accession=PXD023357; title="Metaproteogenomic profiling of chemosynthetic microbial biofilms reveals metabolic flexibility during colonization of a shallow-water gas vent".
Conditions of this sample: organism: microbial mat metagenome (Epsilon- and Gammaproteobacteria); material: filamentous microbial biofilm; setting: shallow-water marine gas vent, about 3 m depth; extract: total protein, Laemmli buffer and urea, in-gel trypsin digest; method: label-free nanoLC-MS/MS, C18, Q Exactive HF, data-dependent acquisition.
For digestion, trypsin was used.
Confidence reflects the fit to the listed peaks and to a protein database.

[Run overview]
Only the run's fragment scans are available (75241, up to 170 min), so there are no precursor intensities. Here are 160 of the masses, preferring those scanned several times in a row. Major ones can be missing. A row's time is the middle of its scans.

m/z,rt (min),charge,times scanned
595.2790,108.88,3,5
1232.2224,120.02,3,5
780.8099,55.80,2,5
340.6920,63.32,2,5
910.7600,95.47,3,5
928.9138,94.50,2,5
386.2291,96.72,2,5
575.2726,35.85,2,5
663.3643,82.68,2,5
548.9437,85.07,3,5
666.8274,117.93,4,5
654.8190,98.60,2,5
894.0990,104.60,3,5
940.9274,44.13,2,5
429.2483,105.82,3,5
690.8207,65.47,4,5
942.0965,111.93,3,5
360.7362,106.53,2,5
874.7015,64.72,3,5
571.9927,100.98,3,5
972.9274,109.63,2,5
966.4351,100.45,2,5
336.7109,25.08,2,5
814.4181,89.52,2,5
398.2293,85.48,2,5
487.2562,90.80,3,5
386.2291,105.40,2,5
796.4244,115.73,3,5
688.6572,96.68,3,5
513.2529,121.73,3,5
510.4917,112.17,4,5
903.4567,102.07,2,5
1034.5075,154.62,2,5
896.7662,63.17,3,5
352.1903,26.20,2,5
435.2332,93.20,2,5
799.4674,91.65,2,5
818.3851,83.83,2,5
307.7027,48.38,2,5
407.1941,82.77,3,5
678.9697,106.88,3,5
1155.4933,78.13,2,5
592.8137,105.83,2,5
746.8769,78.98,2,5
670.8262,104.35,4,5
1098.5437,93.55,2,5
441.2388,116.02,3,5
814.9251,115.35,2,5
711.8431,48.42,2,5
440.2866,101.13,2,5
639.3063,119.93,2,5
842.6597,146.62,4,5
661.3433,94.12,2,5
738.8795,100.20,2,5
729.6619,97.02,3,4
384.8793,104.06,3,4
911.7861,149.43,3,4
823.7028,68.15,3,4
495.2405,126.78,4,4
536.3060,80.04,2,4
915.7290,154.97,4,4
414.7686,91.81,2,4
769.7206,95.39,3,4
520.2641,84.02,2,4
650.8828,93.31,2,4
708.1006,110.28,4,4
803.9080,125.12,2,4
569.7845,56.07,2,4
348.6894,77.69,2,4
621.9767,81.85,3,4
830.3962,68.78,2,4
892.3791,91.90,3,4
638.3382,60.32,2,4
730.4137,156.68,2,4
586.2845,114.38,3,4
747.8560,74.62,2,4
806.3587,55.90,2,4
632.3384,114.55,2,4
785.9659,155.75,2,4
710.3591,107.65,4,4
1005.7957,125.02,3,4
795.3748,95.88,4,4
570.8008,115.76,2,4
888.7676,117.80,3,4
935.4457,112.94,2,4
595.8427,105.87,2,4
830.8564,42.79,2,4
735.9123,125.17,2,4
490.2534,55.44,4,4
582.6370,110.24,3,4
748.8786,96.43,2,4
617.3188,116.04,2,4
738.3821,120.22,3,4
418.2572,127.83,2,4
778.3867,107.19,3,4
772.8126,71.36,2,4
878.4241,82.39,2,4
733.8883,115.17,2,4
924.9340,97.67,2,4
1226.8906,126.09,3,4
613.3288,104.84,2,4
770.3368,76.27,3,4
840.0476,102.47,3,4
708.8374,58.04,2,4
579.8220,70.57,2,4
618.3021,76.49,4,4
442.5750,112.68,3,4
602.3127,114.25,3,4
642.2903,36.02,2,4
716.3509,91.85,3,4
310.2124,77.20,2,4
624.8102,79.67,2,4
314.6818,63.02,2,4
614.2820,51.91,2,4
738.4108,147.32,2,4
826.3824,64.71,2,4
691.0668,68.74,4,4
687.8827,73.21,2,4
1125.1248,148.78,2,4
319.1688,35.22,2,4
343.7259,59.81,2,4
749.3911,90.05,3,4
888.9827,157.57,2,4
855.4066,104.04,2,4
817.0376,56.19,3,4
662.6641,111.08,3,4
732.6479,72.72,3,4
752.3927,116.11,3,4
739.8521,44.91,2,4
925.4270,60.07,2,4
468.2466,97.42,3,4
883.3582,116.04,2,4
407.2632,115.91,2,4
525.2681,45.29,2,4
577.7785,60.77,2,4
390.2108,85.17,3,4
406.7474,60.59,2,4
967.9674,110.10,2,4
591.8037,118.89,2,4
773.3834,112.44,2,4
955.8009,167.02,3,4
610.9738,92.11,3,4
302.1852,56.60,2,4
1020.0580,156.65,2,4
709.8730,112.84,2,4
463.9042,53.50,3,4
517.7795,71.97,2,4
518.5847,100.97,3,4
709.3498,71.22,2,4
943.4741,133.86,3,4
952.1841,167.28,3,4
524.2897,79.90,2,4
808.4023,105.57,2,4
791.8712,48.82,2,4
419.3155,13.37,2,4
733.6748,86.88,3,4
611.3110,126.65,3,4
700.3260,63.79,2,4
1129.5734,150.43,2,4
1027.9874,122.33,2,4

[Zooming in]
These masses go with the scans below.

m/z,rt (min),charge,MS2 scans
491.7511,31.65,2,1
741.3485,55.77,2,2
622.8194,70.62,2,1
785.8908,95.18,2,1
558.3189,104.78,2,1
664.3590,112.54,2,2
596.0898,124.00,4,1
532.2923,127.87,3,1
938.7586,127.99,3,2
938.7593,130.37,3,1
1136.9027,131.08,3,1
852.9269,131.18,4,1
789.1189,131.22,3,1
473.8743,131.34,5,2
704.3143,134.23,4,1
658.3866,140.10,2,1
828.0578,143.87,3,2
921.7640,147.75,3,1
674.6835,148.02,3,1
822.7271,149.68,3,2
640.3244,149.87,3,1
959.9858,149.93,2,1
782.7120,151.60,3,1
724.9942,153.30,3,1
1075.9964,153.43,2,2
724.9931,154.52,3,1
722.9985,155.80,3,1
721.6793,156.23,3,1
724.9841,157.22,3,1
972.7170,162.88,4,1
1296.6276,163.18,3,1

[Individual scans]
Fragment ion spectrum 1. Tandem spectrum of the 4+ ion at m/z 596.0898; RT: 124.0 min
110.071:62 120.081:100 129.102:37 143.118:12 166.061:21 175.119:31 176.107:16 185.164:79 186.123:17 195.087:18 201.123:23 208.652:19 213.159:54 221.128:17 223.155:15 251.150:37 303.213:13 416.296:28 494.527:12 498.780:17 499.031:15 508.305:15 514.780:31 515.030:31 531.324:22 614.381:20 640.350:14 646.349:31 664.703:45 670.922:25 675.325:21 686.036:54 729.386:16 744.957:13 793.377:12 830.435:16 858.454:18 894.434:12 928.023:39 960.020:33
Likeliest peptide: LVIHGLVERPLIFTM[Oxidation]DDLKR
Chance of being right: 99%
Interpreted peaks:
| m/z | ion |
|---|---|
| 120.08 | immonium F |
| 185.16 | a2 |
| 110.07 | immonium H |
| 213.16 | b2 |
| 686.04 | y17^3 |
| 928.02 | y16-64^2 |
| 251.15 | internal IH |
| 960.02 | y16^2 |
| 515.03 | y17^4 isotope |
| 646.35 | y5 |
| 514.78 | y17^4 |
| 175.12 | y1 |
| 416.30 | y3 |
| 670.92 | b12^2 |
| 531.32 | y4 |
| 614.38 | b11^2 |
| 208.65 | y3^2 |
| 195.09 | internal HG |
| 729.39 | y6-64 |
| 830.44 | y7-64 |
| 223.16 | internal IH-28 |
| 640.35 | y16^3 |
| 303.21 | y2 |
| 793.38 | y6 |
| 894.43 | y7 |

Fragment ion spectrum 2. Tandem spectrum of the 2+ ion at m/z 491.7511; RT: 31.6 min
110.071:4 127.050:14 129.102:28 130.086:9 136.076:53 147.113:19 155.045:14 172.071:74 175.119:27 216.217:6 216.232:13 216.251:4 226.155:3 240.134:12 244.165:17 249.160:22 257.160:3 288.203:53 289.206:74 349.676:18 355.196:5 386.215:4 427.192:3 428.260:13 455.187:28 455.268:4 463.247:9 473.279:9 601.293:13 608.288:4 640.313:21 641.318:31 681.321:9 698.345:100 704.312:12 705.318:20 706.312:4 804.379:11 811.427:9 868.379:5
Likeliest peptide: GNLPNNEPK
Chance of being right: 99%
Interpreted peaks:
| m/z | ion |
|---|---|
| 698.35 | y6 |
| 172.07 | b2 |
| 455.19 | internal PNNE |
| 129.10 | y1-18 |
| 147.11 | y1 |
| 349.68 | y6^2 |
| 244.17 | y2 |
| 155.05 | b2-17 |
| 601.29 | y5 |
| 811.43 | y7 |
| 130.09 | y1-17 |
| 681.32 | y6-17 |
| 355.20 | y3-18 |
| 257.16 | a3 |
| 226.16 | y2-18 |

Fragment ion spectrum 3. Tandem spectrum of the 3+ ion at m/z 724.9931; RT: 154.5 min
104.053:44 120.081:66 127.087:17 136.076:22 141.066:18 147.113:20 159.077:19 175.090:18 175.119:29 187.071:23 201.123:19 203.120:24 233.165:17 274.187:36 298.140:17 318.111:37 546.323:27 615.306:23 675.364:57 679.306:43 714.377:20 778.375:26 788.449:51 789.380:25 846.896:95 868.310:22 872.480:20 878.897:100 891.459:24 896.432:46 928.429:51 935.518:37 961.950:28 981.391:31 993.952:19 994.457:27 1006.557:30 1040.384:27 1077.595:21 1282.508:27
Likeliest peptide: ADMVDDEELLELVEM[Oxidation]EVR and a sodium ion in place of a proton (+21.982 Da), position not fixed by the fragments
Chance of being right: 90%
Interpreted peaks:
| m/z | ion |
|---|---|
| 878.90 | y14^2 |
| 846.90 | y14-64^2 |
| 928.43 | y15^2 |
| 896.43 | y15-64^2 |
| 104.05 | immonium M |
| 679.31 | y5 |
| 318.11 | b3 |
| 274.19 | y2 |
| 175.12 | y1 |
| 961.95 | y16-64^2 |
| 1282.51 | b11 |
| 1040.38 | b9 |
| 994.46 | y16^2 isotope |
| 778.38 | y6 |
| 891.46 | y7 |
| 187.07 | b2 |
| 615.31 | y5-64 |
| 714.38 | y6-64 |
| 993.95 | y16^2 |
| 159.08 | a2 |

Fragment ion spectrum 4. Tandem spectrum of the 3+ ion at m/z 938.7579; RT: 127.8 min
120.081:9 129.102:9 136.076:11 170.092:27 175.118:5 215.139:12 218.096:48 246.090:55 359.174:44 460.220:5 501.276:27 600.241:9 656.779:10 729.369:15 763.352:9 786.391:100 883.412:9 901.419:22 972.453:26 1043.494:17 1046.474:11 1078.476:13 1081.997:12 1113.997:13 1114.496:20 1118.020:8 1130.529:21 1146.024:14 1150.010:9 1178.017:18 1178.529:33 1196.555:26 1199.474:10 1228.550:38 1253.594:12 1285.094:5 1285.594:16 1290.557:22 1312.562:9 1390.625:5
Likeliest peptide: NMITGAAQM[Oxidation]DGAILVC[Carbamidomethyl]SAADGPMPQTR with a sodium ion in place of a proton (+21.982 Da) (unlocalised)
Chance of being right: 90%
Interpreted peaks:
| m/z | ion |
|---|---|
| 786.39 | y7 |
| 246.09 | b2 |
| 218.10 | a2 |
| 359.17 | b3 |
| 1228.55 | y24^2 |
| 1178.53 | y23^2 isotope |
| 501.28 | y4 |
| 1196.56 | y24-64^2 |
| 972.45 | y9 |
| 901.42 | y8 |
| 1290.56 | y12 |
| 1130.53 | y11 |
| 1114.50 | y21^2 isotope |
| 1178.02 | y23^2 |
| 1043.49 | y10 |
| 729.37 | y6 |
| 1146.02 | y23-64^2 |
| 1078.48 | y20^2 |
| 1114.00 | y21^2 |
| 1082.00 | y21-64^2 |
| 215.14 | internal IT |
| 1046.47 | y20-64^2 |
| 1199.47 | b12 |
| 883.41 | y8-18 |
| 1312.56 | b13 |
| 460.22 | b4 |
| 175.12 | y1 |
| 1285.09 | y25^2 |

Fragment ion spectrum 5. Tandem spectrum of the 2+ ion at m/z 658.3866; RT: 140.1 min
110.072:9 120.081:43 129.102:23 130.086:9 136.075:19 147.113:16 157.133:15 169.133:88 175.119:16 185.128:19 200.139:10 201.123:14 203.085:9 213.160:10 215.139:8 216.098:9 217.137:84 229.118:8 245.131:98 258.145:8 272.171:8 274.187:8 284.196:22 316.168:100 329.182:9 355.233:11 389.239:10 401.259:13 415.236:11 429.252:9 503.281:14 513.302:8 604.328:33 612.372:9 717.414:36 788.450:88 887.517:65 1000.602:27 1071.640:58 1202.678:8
Likeliest peptide: LMALVALTNLEK
Chance of being right: 99%
Interpreted peaks:
| m/z | ion |
|---|---|
| 316.17 | b3 |
| 245.13 | b2 |
| 788.45 | y7 |
| 217.14 | a2 |
| 887.52 | y8 |
| 1071.64 | y10 |
| 717.41 | y6 |
| 604.33 | y5 |
| 1000.60 | y9 |
| 129.10 | y1-18 |
| 284.20 | internal ALV |
| 185.13 | internal AL |
| 147.11 | y1 |
| 157.13 | internal AL-28 |
| 503.28 | y4 |
| 401.26 | a4 |
| 415.24 | internal MALV |
| 355.23 | internal ALVA |
| 213.16 | internal LV |
| 389.24 | y3 |
| 329.18 | internal LTN |
| 130.09 | y1-17 |
| 429.25 | b4 |
| 216.10 | internal TN |
| 203.09 | internal MA |
| 215.14 | internal LT |
| 258.15 | y2-18 |
| 1202.68 | y11 |

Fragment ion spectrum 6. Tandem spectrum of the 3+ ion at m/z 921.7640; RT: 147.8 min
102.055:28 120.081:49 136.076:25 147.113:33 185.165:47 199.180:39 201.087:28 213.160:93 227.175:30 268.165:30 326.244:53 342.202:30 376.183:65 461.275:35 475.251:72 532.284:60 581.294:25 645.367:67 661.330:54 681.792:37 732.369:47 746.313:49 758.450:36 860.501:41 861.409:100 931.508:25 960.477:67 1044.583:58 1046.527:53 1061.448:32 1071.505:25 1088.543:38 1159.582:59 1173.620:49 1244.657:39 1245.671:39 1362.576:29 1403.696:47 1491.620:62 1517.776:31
Likeliest peptide: FDFSHPQAMTAEELAQVEAWVNDK
Chance of being right: 99%
Interpreted peaks:
| m/z | ion |
|---|---|
| 861.41 | y7 |
| 475.25 | y4 |
| 960.48 | y8 |
| 376.18 | y3 |
| 1491.62 | b13 |
| 1159.58 | y10 |
| 661.33 | y5 |
| 746.31 | b13^2 |
| 120.08 | immonium F |
| 732.37 | y6 |
| 1088.54 | y9 |
| 681.79 | b12^2 |
| 147.11 | y1 |
| 1061.45 | b9 |
| 1362.58 | b12 |
| 201.09 | internal AE |
| 102.06 | immonium E |
| 1071.51 | y9-17 |

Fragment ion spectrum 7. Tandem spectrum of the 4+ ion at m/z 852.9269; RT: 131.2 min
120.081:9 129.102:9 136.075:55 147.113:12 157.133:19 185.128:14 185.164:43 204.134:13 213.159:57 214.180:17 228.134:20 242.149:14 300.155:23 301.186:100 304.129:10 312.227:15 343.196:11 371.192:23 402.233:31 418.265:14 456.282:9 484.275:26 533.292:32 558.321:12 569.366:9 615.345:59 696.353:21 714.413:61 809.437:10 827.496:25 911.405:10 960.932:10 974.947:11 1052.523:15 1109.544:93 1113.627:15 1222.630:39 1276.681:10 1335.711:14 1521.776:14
Likeliest peptide: VIVQGFTGSEGTFHAEQC[Carbamidomethyl]LAYGTQIVGGVTPGK
Chance of being right: 90%
Interpreted peaks:
| m/z | ion |
|---|---|
| 301.19 | y3 |
| 714.41 | y8 |
| 615.35 | y7 |
| 213.16 | b2 |
| 136.08 | immonium Y |
| 185.16 | a2 |
| 402.23 | y4 |
| 484.28 | y5-17 |
| 827.50 | y9 |
| 228.13 | internal VQ |
| 157.13 | internal LA-28 |
| 1113.63 | y12 |
| 312.23 | b3 |
| 185.13 | internal LA |
| 242.15 | y5-18^2 |
| 204.13 | y2 |
| 558.32 | y6 |
| 147.11 | y1 |
| 974.95 | b18^2 |
| 343.20 | internal TQI |
| 1276.68 | y13 |
| 129.10 | y1-18 |
| 120.08 | immonium F |

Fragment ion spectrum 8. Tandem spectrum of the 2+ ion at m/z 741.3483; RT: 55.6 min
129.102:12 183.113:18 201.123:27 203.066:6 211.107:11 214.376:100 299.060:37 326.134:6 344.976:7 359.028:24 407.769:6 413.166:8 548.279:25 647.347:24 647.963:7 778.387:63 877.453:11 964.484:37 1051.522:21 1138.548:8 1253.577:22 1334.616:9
Likeliest peptide: EVDSSSVMVNASTR
Chance of being right: 99%
Interpreted peaks:
| m/z | ion |
|---|---|
| 778.39 | y7 |
| 964.48 | y9 |
| 201.12 | a2 |
| 548.28 | y5 |
| 647.35 | y6 |
| 1253.58 | y12 |
| 1051.52 | y10 |
| 877.45 | y8 |
| 211.11 | b2-18 |
| 1138.55 | y11 |
| 413.17 | b4-18 |
| 326.13 | b3-18 |
| 203.07 | internal DS |

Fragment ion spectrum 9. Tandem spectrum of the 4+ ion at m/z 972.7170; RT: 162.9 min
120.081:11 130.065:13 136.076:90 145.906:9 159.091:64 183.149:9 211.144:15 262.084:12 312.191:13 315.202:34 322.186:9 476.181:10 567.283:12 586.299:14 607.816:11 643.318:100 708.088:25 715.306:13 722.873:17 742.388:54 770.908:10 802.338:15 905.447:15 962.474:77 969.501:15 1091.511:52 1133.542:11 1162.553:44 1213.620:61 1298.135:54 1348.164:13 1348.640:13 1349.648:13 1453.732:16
Likeliest peptide: C[Carbamidomethyl]TVDASVSYPITPQSEAAHLIGELWAEGYVGTYFR
Chance of being right: 90%
Interpreted peaks:
| m/z | ion |
|---|---|
| 643.32 | y5 |
| 136.08 | immonium Y |
| 962.47 | y8 |
| 159.09 | immonium W |
| 742.39 | y6 |
| 1091.51 | y9 |
| 1162.55 | y10 |
| 905.45 | y7 |
| 802.34 | b8-18 |
| 211.14 | internal PI |
| 586.30 | y4 |
| 1349.65 | y11 isotope |
| 312.19 | internal PIT |
| 1348.64 | y11 |
| 715.31 | b7-18 |
| 1348.16 | y24^2 |
| 262.08 | b2 |
| 120.08 | immonium F |
| 476.18 | b4 |
| 322.19 | y2 |
| 183.15 | internal PI-28 |

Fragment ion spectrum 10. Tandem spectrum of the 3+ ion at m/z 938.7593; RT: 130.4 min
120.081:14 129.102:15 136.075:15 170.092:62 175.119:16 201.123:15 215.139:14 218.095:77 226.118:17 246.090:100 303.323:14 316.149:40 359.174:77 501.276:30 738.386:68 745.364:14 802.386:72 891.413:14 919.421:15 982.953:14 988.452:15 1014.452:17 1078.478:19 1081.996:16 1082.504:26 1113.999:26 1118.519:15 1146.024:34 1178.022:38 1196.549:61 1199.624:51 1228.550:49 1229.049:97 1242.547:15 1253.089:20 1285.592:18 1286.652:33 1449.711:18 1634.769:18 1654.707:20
Likeliest peptide: NMITGAAQMDGAILVC[Carbamidomethyl]SAADGPM[Oxidation]PQTR + a sodium ion in place of a proton (+21.982 Da) (site open)
Chance of being right: 40%
Interpreted peaks:
| m/z | ion |
|---|---|
| 246.09 | b2 |
| 1229.05 | y24^2 isotope |
| 218.10 | a2 |
| 359.17 | b3 |
| 802.39 | y7 |
| 738.39 | y7-64 |
| 1196.55 | y24-64^2 |
| 1228.55 | y24^2 |
| 316.15 | y5-17^2 |
| 1178.02 | y23^2 |
| 1146.02 | y23-64^2 |
| 501.28 | y4 |
| 1082.50 | y21-64^2 isotope |
| 1114.00 | y21^2 |
| 1078.48 | y20^2 |
| 1014.45 | y19^2 |
| 226.12 | internal PQ |
| 1082.00 | y21-64^2 |
| 175.12 | y1 |
| 988.45 | y9 |
| 1242.55 | y12-64 |
| 215.14 | internal IT |
| 745.36 | y6 |

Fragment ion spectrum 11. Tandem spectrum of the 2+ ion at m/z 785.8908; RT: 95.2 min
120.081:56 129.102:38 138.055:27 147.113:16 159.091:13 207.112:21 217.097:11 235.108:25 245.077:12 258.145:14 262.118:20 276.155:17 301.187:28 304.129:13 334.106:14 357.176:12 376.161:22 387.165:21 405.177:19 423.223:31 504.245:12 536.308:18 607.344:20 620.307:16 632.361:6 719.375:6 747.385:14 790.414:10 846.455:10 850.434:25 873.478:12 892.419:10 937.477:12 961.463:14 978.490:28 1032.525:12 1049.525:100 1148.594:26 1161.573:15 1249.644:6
Likeliest peptide: FSSTVAQNEALFEK
Chance of being right: 99%
Interpreted peaks:
| m/z | ion |
|---|---|
| 1049.53 | y9 |
| 120.08 | immonium F |
| 129.10 | y1-18 |
| 423.22 | y3 |
| 978.49 | y8 |
| 1148.59 | y10 |
| 235.11 | b2 |
| 850.43 | y7 |
| 207.11 | a2 |
| 607.34 | y5 |
| 405.18 | b4-18 |
| 536.31 | y4 |
| 276.16 | y2 |
| 147.11 | y1 |
| 258.15 | y2-18 |
| 961.46 | y8-17 |
| 304.13 | b3-18 |
| 504.25 | b5-18 |
| 217.10 | b2-18 |
| 1249.64 | y11 |

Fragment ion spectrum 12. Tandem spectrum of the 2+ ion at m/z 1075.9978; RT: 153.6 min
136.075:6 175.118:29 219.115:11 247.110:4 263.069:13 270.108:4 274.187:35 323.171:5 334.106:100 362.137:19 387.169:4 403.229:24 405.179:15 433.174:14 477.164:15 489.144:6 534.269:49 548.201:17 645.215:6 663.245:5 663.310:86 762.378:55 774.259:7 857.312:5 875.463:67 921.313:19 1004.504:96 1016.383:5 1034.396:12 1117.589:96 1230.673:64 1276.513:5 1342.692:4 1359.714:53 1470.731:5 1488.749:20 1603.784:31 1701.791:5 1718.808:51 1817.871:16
Likeliest peptide: ADM[Oxidation]VDDEELLELVEMEVR
Chance of being right: 99%
Interpreted peaks:
| m/z | ion |
|---|---|
| 334.11 | b3 |
| 1004.50 | y8 |
| 1117.59 | y9 |
| 663.31 | y5 |
| 875.46 | y7 |
| 1230.67 | y10 |
| 762.38 | y6 |
| 1359.71 | y11 |
| 1718.81 | y14 |
| 534.27 | y4 |
| 274.19 | y2 |
| 1603.78 | y13 |
| 175.12 | y1 |
| 403.23 | y3 |
| 1488.75 | y12 |
| 362.14 | internal DM[Oxidation]V |
| 921.31 | b8 |
| 548.20 | b5 |
| 1817.87 | y15 |
| 405.18 | a4 |
| 477.16 | internal DM[Oxidation]VD |
| 433.17 | b4 |
| 263.07 | internal DM[Oxidation] |
| 1034.40 | b9 |
| 219.12 | internal M[Oxidation]V-28 |
| 774.26 | b7-18 |
| 645.22 | b6-18 |
| 489.14 | internal DDEE |
| 1016.38 | b9-18 |
| 1701.79 | y14-17 |
| 857.31 | b8-64 |
| 1276.51 | b11 |
| 247.11 | internal M[Oxidation]V |
| 270.11 | b3-64 |
| 1342.69 | y11-17 |

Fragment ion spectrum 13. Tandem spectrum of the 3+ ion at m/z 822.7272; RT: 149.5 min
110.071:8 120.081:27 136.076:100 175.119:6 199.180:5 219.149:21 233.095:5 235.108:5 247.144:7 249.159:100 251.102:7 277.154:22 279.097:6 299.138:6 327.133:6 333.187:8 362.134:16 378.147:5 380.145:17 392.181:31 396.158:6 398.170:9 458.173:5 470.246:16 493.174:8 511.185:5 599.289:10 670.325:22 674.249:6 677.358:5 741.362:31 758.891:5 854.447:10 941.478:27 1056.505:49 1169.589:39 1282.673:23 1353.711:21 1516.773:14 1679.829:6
Likeliest peptide: YIDYTMYYALLDSLAAEHSAR
Chance of being right: 99%
Interpreted peaks:
| m/z | ion |
|---|---|
| 136.08 | immonium Y |
| 249.16 | a2 |
| 1056.51 | y10 |
| 1169.59 | y11 |
| 392.18 | b3 |
| 741.36 | y7 |
| 941.48 | y9 |
| 1282.67 | y12 |
| 670.33 | y6 |
| 277.15 | b2 |
| 1353.71 | y13 |
| 380.15 | internal DYT |
| 362.13 | internal DYT-18 |
| 470.25 | y4 |
| 1516.77 | y14 |
| 854.45 | y8 |
| 599.29 | y5 |
| 398.17 | internal YYA |
| 333.19 | y3 |
| 110.07 | immonium H |
| 251.10 | internal DY-28 |
| 299.14 | internal YY-28 |
| 175.12 | y1 |
| 396.16 | internal YTM |
| 327.13 | internal YY |
| 279.10 | internal DY |
| 1679.83 | y15 |
| 458.17 | internal MYY |
| 511.19 | internal DYTM |
| 378.15 | internal YTM-18 |
| 233.10 | internal TM |
| 677.36 | y13^2 |
| 758.89 | y14^2 |
| 235.11 | internal YA |

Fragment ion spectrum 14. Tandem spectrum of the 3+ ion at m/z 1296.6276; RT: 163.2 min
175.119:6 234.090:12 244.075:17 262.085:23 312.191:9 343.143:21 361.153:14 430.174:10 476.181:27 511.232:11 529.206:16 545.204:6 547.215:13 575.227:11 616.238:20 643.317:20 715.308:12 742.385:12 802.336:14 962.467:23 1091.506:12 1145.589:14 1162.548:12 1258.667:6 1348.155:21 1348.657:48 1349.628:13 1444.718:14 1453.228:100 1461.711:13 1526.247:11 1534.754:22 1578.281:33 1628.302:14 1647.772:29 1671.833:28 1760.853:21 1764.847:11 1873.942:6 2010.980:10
The same neutral mass as scan 9, at another charge and at about the same time. The peaks in common include that scan's b2, b4, y5, y6, y8, y9, y10 and y24^2.
Likeliest peptide: C[Carbamidomethyl]TVDASVSYPITPQSEAAHLIGELWAEGYVGTYFR
Chance of being right: 99%
Interpreted peaks:
| m/z | ion |
|---|---|
| 1453.23 | y26^2 |
| 1348.66 | y24^2 isotope |
| 1578.28 | y28^2 |
| 1647.77 | y14 |
| 476.18 | b4 |
| 962.47 | y8 |
| 262.09 | b2 |
| 1534.75 | y27^2 |
| 343.14 | b3-18 |
| 1348.16 | y24^2 |
| 1760.85 | y15 |
| 643.32 | y5 |
| 616.24 | b6-18 |
| 244.08 | b2-18 |
| 529.21 | b5-18 |
| 802.34 | b8-18 |
| 361.15 | b3 |
| 547.22 | b5 |
| 1461.71 | y12 |
| 234.09 | a2 |
| 1162.55 | y10 |
| 742.39 | y6 |
| 715.31 | b7-18 |
| 1091.51 | y9 |
| 1526.25 | y27-17^2 |
| 2010.98 | y17 |
| 312.19 | internal PIT |
| 1873.94 | y16 |
| 175.12 | y1 |

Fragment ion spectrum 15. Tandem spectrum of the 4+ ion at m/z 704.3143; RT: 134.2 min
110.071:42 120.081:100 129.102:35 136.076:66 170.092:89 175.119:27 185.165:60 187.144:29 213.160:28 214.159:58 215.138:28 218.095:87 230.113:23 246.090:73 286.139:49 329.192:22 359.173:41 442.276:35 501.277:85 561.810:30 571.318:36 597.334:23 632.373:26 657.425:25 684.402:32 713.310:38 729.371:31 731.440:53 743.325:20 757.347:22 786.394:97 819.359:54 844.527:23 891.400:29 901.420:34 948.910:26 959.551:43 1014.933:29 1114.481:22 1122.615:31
Likeliest peptide: NMITGAAQMDGAILVC[Carbamidomethyl]SAADGPMPQTR with a calcium ion in place of two protons (+37.947 Da) (unlocalised)
Chance of being right: 40%
Interpreted peaks:
| m/z | ion |
|---|---|
| 786.39 | y7 |
| 218.10 | a2 |
| 501.28 | y4 |
| 246.09 | b2 |
| 359.17 | b3 |
| 901.42 | y8 |
| 729.37 | y6 |
| 175.12 | y1 |
| 948.91 | y18^2 |
| 230.11 | internal TGA |

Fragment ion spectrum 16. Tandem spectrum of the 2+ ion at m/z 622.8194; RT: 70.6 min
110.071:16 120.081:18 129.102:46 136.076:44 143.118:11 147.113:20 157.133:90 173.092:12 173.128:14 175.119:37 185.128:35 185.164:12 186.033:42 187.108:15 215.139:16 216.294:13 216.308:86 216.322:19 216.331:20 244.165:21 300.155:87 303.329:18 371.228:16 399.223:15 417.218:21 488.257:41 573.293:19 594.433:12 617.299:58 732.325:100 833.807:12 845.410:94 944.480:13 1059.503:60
Likeliest peptide: AIDVIDEAGANR with an M+1 precursor
Chance of being right: 99%
Interpreted peaks:
| m/z | ion |
|---|---|
| 732.33 | y7 |
| 845.41 | y8 |
| 157.13 | a2 |
| 300.16 | b3 |
| 1059.50 | y10 |
| 617.30 | y6 |
| 488.26 | y5 |
| 175.12 | y1 |
| 185.13 | b2 |
| 417.22 | y4 |
| 371.23 | a4 |
| 399.22 | b4 |
| 944.48 | y9 |

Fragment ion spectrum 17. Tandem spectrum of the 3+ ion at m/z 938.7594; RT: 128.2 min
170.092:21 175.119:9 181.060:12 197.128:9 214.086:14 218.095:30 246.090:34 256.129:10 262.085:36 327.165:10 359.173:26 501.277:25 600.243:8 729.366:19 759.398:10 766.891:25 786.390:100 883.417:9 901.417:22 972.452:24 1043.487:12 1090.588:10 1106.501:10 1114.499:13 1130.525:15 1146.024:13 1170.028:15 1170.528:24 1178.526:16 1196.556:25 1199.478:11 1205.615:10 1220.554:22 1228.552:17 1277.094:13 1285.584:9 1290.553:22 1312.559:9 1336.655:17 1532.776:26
The same precursor as scan 4 and at about the same time. Shared peaks include scan 4's y6, y7, y8, y9, y10, y11, y12 and y24^2.
Likeliest peptide: NMITGAAQM[Oxidation]DGAILVC[Carbamidomethyl]SAADGPMPQTR plus a sodium ion in place of a proton (+21.982 Da), site not determined
Chance of being right: 80%
Competing matches: NM[Oxidation]ITGAAQMDGAILVC[Carbamidomethyl]SAADGPMPQTR plus a sodium ion in place of a proton (+21.982 Da), site not determined (confidence 10%)
Interpreted peaks for the first candidate:
| m/z | ion |
|---|---|
| 786.39 | y7 |
| 246.09 | b2 |
| 218.10 | a2 |
| 359.17 | b3 |
| 501.28 | y4 |
| 1196.56 | y24-64^2 |
| 972.45 | y9 |
| 1290.55 | y12 |
| 901.42 | y8 |
| 729.37 | y6 |
| 1228.55 | y24^2 |
| 1130.53 | y11 |
| 1043.49 | y10 |
| 1199.48 | b12 |
| 327.17 | internal PQT |
| 1312.56 | b13 |
| 175.12 | y1 |

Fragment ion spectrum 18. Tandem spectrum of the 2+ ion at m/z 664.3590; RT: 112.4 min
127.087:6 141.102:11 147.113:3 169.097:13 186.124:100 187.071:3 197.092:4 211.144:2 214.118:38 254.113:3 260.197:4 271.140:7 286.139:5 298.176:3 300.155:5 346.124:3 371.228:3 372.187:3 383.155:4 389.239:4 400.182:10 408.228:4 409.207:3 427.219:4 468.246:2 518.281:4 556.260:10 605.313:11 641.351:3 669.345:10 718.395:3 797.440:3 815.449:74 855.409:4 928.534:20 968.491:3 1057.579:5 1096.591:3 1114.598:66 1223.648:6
Likeliest peptide: NVGELPLSEELK
Chance of being right: 99%
Interpreted peaks:
| m/z | ion |
|---|---|
| 186.12 | a2 |
| 815.45 | y7 |
| 1114.60 | y10 |
| 214.12 | b2 |
| 928.53 | y8 |
| 605.31 | y5 |
| 400.18 | b4 |
| 556.26 | internal PLSEE |
| 669.35 | internal PLSEEL |
| 271.14 | b3 |
| 286.14 | internal VGE |
| 1057.58 | y9 |
| 300.16 | internal GEL |
| 518.28 | y4 |
| 260.20 | y2 |
| 389.24 | y3 |
| 197.09 | b2-17 |
| 427.22 | internal PLSE |
| 408.23 | y7^2 |
| 383.16 | b4-17 |
| 797.44 | y7-18 |
| 718.40 | y6 |
| 371.23 | y3-18 |
| 254.11 | b3-17 |
| 346.12 | internal SEE |
| 187.07 | internal GE |
| 372.19 | a4 |
| 1096.59 | y10-18 |
| 147.11 | y1 |
| 298.18 | internal PLS |
| 211.14 | internal LP |

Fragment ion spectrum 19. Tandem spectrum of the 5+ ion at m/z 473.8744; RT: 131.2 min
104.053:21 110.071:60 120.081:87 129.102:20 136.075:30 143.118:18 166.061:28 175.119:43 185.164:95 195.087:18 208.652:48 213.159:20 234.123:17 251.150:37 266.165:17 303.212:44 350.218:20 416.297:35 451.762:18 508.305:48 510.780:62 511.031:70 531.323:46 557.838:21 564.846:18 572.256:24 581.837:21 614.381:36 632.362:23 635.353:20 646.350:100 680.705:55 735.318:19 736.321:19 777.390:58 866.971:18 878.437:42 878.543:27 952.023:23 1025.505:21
Compared with scan 1, the neutral mass is about 15.99 Da lighter. Recurring here: scan 1's b2, b11^2, y1, y2, y3, y3^2, y4 and y5. Shifted by that mass, divided by the ion's charge: scan 1's y6 to 777.39, y7 to 878.44, y16^2 to 952.02, y17^3 to 680.71.
Likeliest peptide: LVIHGLVERPLIFTMDDLKR
Chance of being right: 99%
Interpreted peaks:
| m/z | ion |
|---|---|
| 646.35 | y5 |
| 185.16 | a2 |
| 120.08 | immonium F |
| 110.07 | immonium H |
| 777.39 | y6 |
| 680.71 | y17^3 |
| 208.65 | y3^2 |
| 531.32 | y4 |
| 303.21 | y2 |
| 175.12 | y1 |
| 878.44 | y7 |
| 251.15 | internal IH |
| 614.38 | b11^2 |
| 416.30 | y3 |
| 952.02 | y16^2 |
| 104.05 | immonium M |
| 1025.51 | y8 |
| 557.84 | b10^2 |
| 213.16 | b2 |
| 350.22 | internal VIH |
| 866.97 | y14^2 |
| 195.09 | internal HG |
| 266.17 | y4^2 |

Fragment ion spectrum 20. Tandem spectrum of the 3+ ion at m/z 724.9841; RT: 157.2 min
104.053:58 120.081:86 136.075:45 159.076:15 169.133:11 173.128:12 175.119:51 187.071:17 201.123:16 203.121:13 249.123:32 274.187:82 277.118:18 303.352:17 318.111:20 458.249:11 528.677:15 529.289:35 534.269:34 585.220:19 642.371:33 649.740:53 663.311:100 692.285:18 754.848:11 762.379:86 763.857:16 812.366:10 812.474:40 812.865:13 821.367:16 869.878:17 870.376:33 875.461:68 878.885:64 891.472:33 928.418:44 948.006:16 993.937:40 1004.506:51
Against scan 12, this peptide measures about 21.95 Da heavier. Shared peaks include that scan's y1, y2, y4, y5, y6, y7 and y8.
Likeliest peptide: ADMVDDEELLELVEMEVR and a calcium ion in place of two protons (+37.947 Da), position not fixed by the fragments
Chance of being right: 90%
Interpreted peaks:
| m/z | ion |
|---|---|
| 663.31 | y5 |
| 762.38 | y6 |
| 274.19 | y2 |
| 875.46 | y7 |
| 878.89 | y14^2 |
| 104.05 | immonium M |
| 175.12 | y1 |
| 1004.51 | y8 |
| 928.42 | y15^2 |
| 993.94 | y16^2 |
| 534.27 | y4 |
| 870.38 | y14-17^2 |
| 318.11 | b3 |
| 869.88 | y14-18^2 |
| 187.07 | b2 |
| 763.86 | y12^2 |
| 821.37 | y13^2 |
| 159.08 | a2 |
| 812.87 | y13-18^2 isotope |
| 754.85 | y12-18^2 |
| 812.37 | y13-18^2 |

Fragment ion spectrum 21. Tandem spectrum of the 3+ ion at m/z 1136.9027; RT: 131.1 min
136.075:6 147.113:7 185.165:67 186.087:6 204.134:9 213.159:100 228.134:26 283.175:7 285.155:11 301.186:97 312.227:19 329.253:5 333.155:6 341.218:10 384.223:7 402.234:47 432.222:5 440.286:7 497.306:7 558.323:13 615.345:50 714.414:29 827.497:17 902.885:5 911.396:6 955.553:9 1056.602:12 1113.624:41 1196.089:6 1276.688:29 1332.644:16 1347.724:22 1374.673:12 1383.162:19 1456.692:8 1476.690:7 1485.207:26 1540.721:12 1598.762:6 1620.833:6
The same neutral mass as scan 7, in a different charge state and at about the same time. Shared peaks include that scan's y3, y4, y6, y7, y8, y9, y12 and y13.
Likeliest peptide: VIVQGFTGSEGTFHAEQC[Carbamidomethyl]LAYGTQIVGGVTPGK
Chance of being right: 99%
Interpreted peaks:
| m/z | ion |
|---|---|
| 213.16 | b2 |
| 301.19 | y3 |
| 185.17 | a2 |
| 615.35 | y7 |
| 402.23 | y4 |
| 1113.62 | y12 |
| 714.41 | y8 |
| 1276.69 | y13 |
| 1485.21 | y29^2 |
| 228.13 | internal VQ |
| 1347.72 | y14 |
| 1383.16 | y27^2 |
| 312.23 | b3 |
| 827.50 | y9 |
| 1332.64 | y26^2 |
| 558.32 | y6 |
| 1056.60 | y11 |
| 1540.72 | y30-17^2 |
| 285.16 | internal VQG |
| 341.22 | internal IVQ |
| 204.13 | y2 |
| 955.55 | y10 |
| 1456.69 | y28^2 |
| 384.22 | y4-18 |
| 497.31 | b5 |
| 440.29 | b4 |
| 147.11 | y1 |
| 283.18 | y3-18 |
| 1476.69 | y29-17^2 |
| 186.09 | internal QG |
| 333.16 | internal QGF |
| 1620.83 | y16 |
| 1598.76 | y31^2 |
| 1196.09 | y23^2 |
| 136.08 | immonium Y |
| 432.22 | internal VQGF |

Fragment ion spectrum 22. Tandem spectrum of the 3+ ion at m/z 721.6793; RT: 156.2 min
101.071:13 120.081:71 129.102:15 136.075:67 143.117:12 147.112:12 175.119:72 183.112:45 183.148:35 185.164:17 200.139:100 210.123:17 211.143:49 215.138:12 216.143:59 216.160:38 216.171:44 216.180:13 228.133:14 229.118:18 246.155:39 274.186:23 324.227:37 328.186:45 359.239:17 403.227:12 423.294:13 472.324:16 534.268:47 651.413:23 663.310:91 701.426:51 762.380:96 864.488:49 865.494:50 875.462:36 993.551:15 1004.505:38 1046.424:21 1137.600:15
Likeliest peptide: no reliable match

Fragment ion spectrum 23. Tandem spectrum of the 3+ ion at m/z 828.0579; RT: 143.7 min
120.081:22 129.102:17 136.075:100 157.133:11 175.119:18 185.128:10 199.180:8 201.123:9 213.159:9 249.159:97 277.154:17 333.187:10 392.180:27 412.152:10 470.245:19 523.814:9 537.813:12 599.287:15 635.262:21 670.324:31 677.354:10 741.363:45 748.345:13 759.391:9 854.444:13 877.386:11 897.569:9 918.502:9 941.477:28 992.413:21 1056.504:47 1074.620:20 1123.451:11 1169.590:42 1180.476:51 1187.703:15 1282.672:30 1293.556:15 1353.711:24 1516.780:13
Compared with scan 13, this peptide measures about 15.99 Da heavier. Shared peaks include that scan's y8, y9, y10, y11, y12, y13, y13^2 and y14.
Likeliest peptide: YIDYTM[Oxidation]YYALLDSLAAEHSAR
Chance of being right: 99%
Interpreted peaks:
| m/z | ion |
|---|---|
| 136.08 | immonium Y |
| 249.16 | a2 |
| 1056.50 | y10 |
| 741.36 | y7 |
| 1169.59 | y11 |
| 670.32 | y6 |
| 1282.67 | y12 |
| 941.48 | y9 |
| 392.18 | b3 |
| 1353.71 | y13 |
| 470.25 | y4 |
| 175.12 | y1 |
| 277.15 | b2 |
| 599.29 | y5 |
| 854.44 | y8 |
| 1516.78 | y14 |
| 157.13 | internal AL-28 |
| 333.19 | y3 |
| 412.15 | internal YTM[Oxidation] |
| 185.13 | internal AL |
| 677.35 | y13^2 |
| 201.12 | internal SL |

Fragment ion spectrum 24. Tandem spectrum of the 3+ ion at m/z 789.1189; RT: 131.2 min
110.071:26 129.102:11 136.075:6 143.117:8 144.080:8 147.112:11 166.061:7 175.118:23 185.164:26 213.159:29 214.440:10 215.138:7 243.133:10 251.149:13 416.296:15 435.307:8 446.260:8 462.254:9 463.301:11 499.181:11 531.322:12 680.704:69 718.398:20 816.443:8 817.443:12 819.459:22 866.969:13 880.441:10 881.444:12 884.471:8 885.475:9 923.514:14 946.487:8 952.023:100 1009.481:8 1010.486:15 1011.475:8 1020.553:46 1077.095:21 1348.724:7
Same neutral mass as scan 19, at another charge and at about the same time. Recurring here: that scan's b2, y1, y3, y4, y14^2, y16^2 and y17^3.
Likeliest peptide: LVIHGLVERPLIFTMDDLKR
Chance of being right: 99%
Interpreted peaks:
| m/z | ion |
|---|---|
| 952.02 | y16^2 |
| 680.70 | y17^3 |
| 1020.55 | y17^2 |
| 213.16 | b2 |
| 185.16 | a2 |
| 110.07 | immonium H |
| 175.12 | y1 |
| 1077.10 | y18^2 |
| 718.40 | y18^3 |
| 416.30 | y3 |
| 923.51 | y15^2 |
| 251.15 | internal IH |
| 866.97 | y14^2 |
| 817.44 | y13^2 |
| 531.32 | y4 |
| 463.30 | b4 |
| 435.31 | a4 |
| 1348.72 | y11 |
Probably co-isolated: LEDVKDALVEAGIEGM[Oxidation]TISEVK (3+), giving y1 147.11, b2 243.13, y4 462.25, y8 880.44, b8 884.47, y9 1009.48

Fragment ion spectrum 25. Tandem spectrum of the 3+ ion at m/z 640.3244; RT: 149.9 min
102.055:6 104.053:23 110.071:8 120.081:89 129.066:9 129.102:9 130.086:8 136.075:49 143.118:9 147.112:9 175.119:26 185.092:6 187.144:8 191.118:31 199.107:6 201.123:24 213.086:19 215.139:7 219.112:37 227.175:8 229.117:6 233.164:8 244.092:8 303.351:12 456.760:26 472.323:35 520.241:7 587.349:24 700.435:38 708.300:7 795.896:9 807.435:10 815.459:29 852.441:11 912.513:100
Likeliest peptide: AFVDSLDQMPDLDAILR
Chance of being right: 99%
Interpreted peaks:
| m/z | ion |
|---|---|
| 912.51 | y8 |
| 120.08 | immonium F |
| 700.44 | y6 |
| 219.11 | b2 |
| 472.32 | y4 |
| 191.12 | a2 |
| 815.46 | y7 |
| 175.12 | y1 |
| 456.76 | y8^2 |
| 587.35 | y5 |
| 201.12 | internal SL |
| 104.05 | immonium M |
| 213.09 | internal PD |
| 244.09 | internal DQ |
| 227.18 | internal IL |
| 520.24 | b5 |
| 229.12 | internal LD |
| 185.09 | internal PD-28 |

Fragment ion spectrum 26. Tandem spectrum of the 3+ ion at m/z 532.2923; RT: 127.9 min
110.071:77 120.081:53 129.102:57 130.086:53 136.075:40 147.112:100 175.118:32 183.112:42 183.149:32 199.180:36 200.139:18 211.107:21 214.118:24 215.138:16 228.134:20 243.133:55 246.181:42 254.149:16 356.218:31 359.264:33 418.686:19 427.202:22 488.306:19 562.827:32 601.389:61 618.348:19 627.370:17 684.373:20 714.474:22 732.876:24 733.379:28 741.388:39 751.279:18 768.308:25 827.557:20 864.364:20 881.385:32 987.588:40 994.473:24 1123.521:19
Likeliest peptide: LNDQHC[Carbamidomethyl]LILELVK
Chance of being right: 99%
Interpreted peaks:
| m/z | ion |
|---|---|
| 147.11 | y1 |
| 110.07 | immonium H |
| 601.39 | y5 |
| 129.10 | y1-18 |
| 243.13 | internal LE |
| 130.09 | y1-17 |
| 246.18 | y2 |
| 987.59 | y8 |
| 741.39 | y12^2 |
| 359.26 | y3 |
| 881.39 | b7 |
| 562.83 | y9^2 |
| 356.22 | internal ILE |
| 733.38 | y12-17^2 isotope |
| 768.31 | b6 |
| 994.47 | b8 |
| 732.88 | y12-17^2 |
| 714.47 | y6 |
| 211.11 | b2-17 |
| 228.13 | b2 |
| 864.36 | b7-17 |
| 684.37 | y11^2 |
| 827.56 | y7 |
| 488.31 | y4 |
| 618.35 | y10-17^2 |
| 200.14 | a2 |
| 751.28 | b6-17 |
| 215.14 | internal LE-28 |

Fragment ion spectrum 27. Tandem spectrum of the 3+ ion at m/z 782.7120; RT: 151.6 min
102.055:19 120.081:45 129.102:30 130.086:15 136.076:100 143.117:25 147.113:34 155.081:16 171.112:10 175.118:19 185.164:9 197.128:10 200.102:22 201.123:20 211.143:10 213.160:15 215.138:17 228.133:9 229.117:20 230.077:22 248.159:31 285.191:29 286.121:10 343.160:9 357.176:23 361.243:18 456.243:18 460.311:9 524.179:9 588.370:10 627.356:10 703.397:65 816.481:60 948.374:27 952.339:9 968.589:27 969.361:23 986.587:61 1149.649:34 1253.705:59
Likeliest peptide: DNFM[Oxidation]SSAEAVEYGLIDQVLTK
Chance of being right: 99%
Interpreted peaks:
| m/z | ion |
|---|---|
| 136.08 | immonium Y |
| 703.40 | y6 |
| 986.59 | y9 |
| 816.48 | y7 |
| 120.08 | immonium F |
| 1149.65 | y10 |
| 147.11 | y1 |
| 248.16 | y2 |
| 129.10 | y1-18 |
| 143.12 | internal AV-28 |
| 969.36 | b9 |
| 357.18 | internal IDQ |
| 230.08 | b2 |
| 201.12 | internal VE-28 |
| 229.12 | internal VE |
| 102.06 | immonium E |
| 456.24 | internal IDQV |
| 361.24 | y3 |
| 215.14 | internal LT |
| 130.09 | y1-17 |
| 213.16 | internal VL |
| 197.13 | internal LT-18 |
| 171.11 | internal AV |
| 588.37 | y5 |
| 460.31 | y4 |
| 952.34 | b9-17 |
| 524.18 | b4 |
| 343.16 | internal DQV |
| 185.16 | internal VL-28 |
| 228.13 | internal QV |

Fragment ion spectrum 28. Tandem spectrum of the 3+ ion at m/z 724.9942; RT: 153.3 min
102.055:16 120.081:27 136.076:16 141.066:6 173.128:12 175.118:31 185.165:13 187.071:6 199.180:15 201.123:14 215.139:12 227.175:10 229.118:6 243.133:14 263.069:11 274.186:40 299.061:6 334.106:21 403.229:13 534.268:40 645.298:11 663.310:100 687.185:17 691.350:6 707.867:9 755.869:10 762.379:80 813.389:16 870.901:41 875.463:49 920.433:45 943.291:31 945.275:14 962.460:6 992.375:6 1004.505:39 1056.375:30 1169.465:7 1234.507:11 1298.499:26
Same precursor as scan 3. A modification may sit on another residue here, which would move the fragments between the two sites. Recurring here: scan 3's b2, y1 and y2.
Likeliest peptide: ADM[Oxidation]VDDEELLELVEMEVR with a sodium ion in place of a proton (+21.982 Da) (unlocalised)
Chance of being right: 90%
Interpreted peaks:
| m/z | ion |
|---|---|
| 663.31 | y5 |
| 762.38 | y6 |
| 875.46 | y7 |
| 920.43 | y15^2 |
| 870.90 | y14^2 |
| 274.19 | y2 |
| 534.27 | y4 |
| 1004.51 | y8 |
| 175.12 | y1 |
| 943.29 | b8 |
| 1056.38 | b9 |
| 1298.50 | b11 |
| 334.11 | b3 |
| 813.39 | y13^2 |
| 102.06 | immonium E |
| 199.18 | internal LL-28 |
| 243.13 | internal LE |
| 201.12 | internal VE-28 |
| 403.23 | y3 |
| 215.14 | internal LE-28 |
| 263.07 | internal DM[Oxidation] |
| 645.30 | y5-18 |
| 1234.51 | b11-64 |
| 227.18 | internal LL |
| 755.87 | y12^2 |
| 1169.47 | b10 |
| 691.35 | y11^2 |
| 229.12 | internal VE |
| 187.07 | b2 |
| 992.38 | b9-64 |

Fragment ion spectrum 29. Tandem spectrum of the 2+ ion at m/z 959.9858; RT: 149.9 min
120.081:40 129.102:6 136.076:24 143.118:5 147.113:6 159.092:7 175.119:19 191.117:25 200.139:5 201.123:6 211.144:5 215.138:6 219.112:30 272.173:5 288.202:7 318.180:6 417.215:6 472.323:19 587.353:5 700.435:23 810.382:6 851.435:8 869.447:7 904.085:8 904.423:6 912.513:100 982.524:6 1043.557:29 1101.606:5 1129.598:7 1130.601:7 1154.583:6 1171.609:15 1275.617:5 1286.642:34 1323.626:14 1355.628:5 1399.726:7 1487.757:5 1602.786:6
The same neutral mass as scan 25, at another charge and at about the same time. The peaks in common include that scan's b2, y1, y4, y5, y6 and y8.
Likeliest peptide: AFVDSLDQMPDLDAILR
Chance of being right: 99%
Interpreted peaks:
| m/z | ion |
|---|---|
| 912.51 | y8 |
| 120.08 | immonium F |
| 1286.64 | y11 |
| 219.11 | b2 |
| 1043.56 | y9 |
| 191.12 | a2 |
| 700.44 | y6 |
| 472.32 | y4 |
| 175.12 | y1 |
| 1171.61 | y10 |
| 288.20 | y2 |
| 1399.73 | y12 |
| 201.12 | internal SL |
| 1154.58 | y10-17 |
| 318.18 | b3 |
| 587.35 | y5 |

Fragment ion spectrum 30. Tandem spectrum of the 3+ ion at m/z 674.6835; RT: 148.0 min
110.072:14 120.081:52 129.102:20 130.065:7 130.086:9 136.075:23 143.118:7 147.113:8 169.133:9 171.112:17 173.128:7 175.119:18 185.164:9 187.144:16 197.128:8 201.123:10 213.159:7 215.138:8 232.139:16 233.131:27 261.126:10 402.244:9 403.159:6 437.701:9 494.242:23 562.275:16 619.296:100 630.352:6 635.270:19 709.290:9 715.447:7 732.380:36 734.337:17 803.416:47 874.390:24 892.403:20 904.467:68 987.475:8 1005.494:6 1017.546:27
Likeliest peptide: M[Oxidation]LSSAEVGTLITALGC[Carbamidomethyl]GIGR
Chance of being right: 99%
Interpreted peaks:
| m/z | ion |
|---|---|
| 619.30 | y6 |
| 904.47 | y9 |
| 803.42 | y8 |
| 732.38 | y7 |
| 1017.55 | y10 |
| 233.13 | a2 |
| 874.39 | b9-18 |
| 892.40 | b9 |
| 635.27 | b6 |
| 175.12 | y1 |
| 171.11 | internal LG |
| 734.34 | b7 |
| 562.28 | y5 |
| 232.14 | y2 |
| 187.14 | internal TL-28 |
| 201.12 | internal LS |
| 261.13 | b2 |
| 402.24 | y4 |
| 215.14 | internal TL |
| 197.13 | b2-64 |
| 987.48 | b10-18 |
| 143.12 | internal LG-28 |
| 173.13 | internal LS-28 |
| 1005.49 | b10 |

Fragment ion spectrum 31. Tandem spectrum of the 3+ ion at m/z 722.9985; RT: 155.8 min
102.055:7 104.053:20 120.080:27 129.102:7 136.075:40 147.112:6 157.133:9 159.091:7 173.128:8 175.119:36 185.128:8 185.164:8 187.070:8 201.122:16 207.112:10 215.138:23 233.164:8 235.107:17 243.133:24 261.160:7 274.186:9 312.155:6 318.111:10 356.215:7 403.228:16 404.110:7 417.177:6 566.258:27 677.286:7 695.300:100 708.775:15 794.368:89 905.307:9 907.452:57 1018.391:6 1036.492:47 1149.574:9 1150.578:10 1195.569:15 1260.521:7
Relative to scan 20, this peptide measures about 5.96 Da lighter. Shared peaks include scan 20's b2, b3, y1 and y2.
Likeliest peptide: ADMVDDEELLELVEM[Dioxidation]EVR
Chance of being right: 90%
Interpreted peaks:
| m/z | ion |
|---|---|
| 695.30 | y5 |
| 794.37 | y6 |
| 907.45 | y7 |
| 1036.49 | y8 |
| 175.12 | y1 |
| 566.26 | y4 |
| 243.13 | internal EL |
| 215.14 | internal EL-28 |
| 104.05 | immonium M |
| 403.23 | y3 |
| 318.11 | b3 |
| 1150.58 | y9 isotope |
| 274.19 | y2 |
| 1149.57 | y9 |
| 905.31 | b8 |
| 187.07 | b2 |
| 1260.52 | b11 |
| 102.06 | immonium E |
| 356.22 | internal ELL |
| 677.29 | y5-18 |
| 1018.39 | b9 |
| 417.18 | b4 |

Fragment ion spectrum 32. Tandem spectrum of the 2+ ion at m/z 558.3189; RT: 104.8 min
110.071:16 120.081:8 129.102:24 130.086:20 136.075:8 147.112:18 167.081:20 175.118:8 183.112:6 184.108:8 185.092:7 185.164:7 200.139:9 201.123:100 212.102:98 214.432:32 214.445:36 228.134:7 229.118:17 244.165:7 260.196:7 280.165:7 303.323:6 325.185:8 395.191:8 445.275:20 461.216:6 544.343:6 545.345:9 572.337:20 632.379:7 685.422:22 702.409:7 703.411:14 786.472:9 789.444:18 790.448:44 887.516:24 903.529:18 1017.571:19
Likeliest peptide: DITTILNTPK
Chance of being right: 99%
Interpreted peaks:
| m/z | ion |
|---|---|
| 201.12 | a2 |
| 887.52 | y8 |
| 129.10 | y1-18 |
| 685.42 | y6 |
| 130.09 | y1-17 |
| 572.34 | y5 |
| 147.11 | y1 |
| 229.12 | b2 |
| 786.47 | y7 |
| 244.17 | y2 |

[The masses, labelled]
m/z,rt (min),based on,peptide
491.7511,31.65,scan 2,GNLPNNEPK
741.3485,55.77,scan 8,EVDSSSVMVNASTR
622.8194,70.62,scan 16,AIDVIDEAGANR with an M+1 precursor
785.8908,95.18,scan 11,FSSTVAQNEALFEK
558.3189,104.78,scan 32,DITTILNTPK
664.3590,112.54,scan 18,NVGELPLSEELK
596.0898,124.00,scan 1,LVIHGLVERPLIFTM[Oxidation]DDLKR
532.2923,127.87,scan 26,LNDQHC[Carbamidomethyl]LILELVK
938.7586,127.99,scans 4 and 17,"NMITGAAQM[Oxidation]DGAILVC[Carbamidomethyl]SAADGPMPQTR plus a sodium ion in place of a proton (+21.982 Da), site not determined"
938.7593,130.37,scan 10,"NMITGAAQMDGAILVC[Carbamidomethyl]SAADGPM[Oxidation]PQTR, carrying a sodium ion in place of a proton (+21.982 Da) at an undetermined site (only a guess)"
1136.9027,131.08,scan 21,VIVQGFTGSEGTFHAEQC[Carbamidomethyl]LAYGTQIVGGVTPGK
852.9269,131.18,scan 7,VIVQGFTGSEGTFHAEQC[Carbamidomethyl]LAYGTQIVGGVTPGK
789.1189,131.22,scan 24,LVIHGLVERPLIFTMDDLKR
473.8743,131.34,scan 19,LVIHGLVERPLIFTMDDLKR
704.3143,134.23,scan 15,"NMITGAAQMDGAILVC[Carbamidomethyl]SAADGPMPQTR and a calcium ion in place of two protons (+37.947 Da), position not fixed by the fragments (only a guess)"
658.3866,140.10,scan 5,LMALVALTNLEK
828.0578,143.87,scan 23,YIDYTM[Oxidation]YYALLDSLAAEHSAR
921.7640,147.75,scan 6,FDFSHPQAMTAEELAQVEAWVNDK
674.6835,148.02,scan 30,M[Oxidation]LSSAEVGTLITALGC[Carbamidomethyl]GIGR
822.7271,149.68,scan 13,YIDYTMYYALLDSLAAEHSAR
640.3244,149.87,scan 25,AFVDSLDQMPDLDAILR
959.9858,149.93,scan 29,AFVDSLDQMPDLDAILR
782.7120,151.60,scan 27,DNFM[Oxidation]SSAEAVEYGLIDQVLTK
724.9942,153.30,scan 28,ADM[Oxidation]VDDEELLELVEMEVR with a sodium ion in place of a proton (+21.982 Da) (unlocalised)
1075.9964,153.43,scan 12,ADM[Oxidation]VDDEELLELVEMEVR
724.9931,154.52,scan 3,ADMVDDEELLELVEM[Oxidation]EVR + a sodium ion in place of a proton (+21.982 Da) (site open)
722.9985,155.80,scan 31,ADMVDDEELLELVEM[Dioxidation]EVR
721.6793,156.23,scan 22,unknown
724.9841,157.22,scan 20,ADMVDDEELLELVEMEVR + a calcium ion in place of two protons (+37.947 Da) (site open)
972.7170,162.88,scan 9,C[Carbamidomethyl]TVDASVSYPITPQSEAAHLIGELWAEGYVGTYFR
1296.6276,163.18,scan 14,C[Carbamidomethyl]TVDASVSYPITPQSEAAHLIGELWAEGYVGTYFR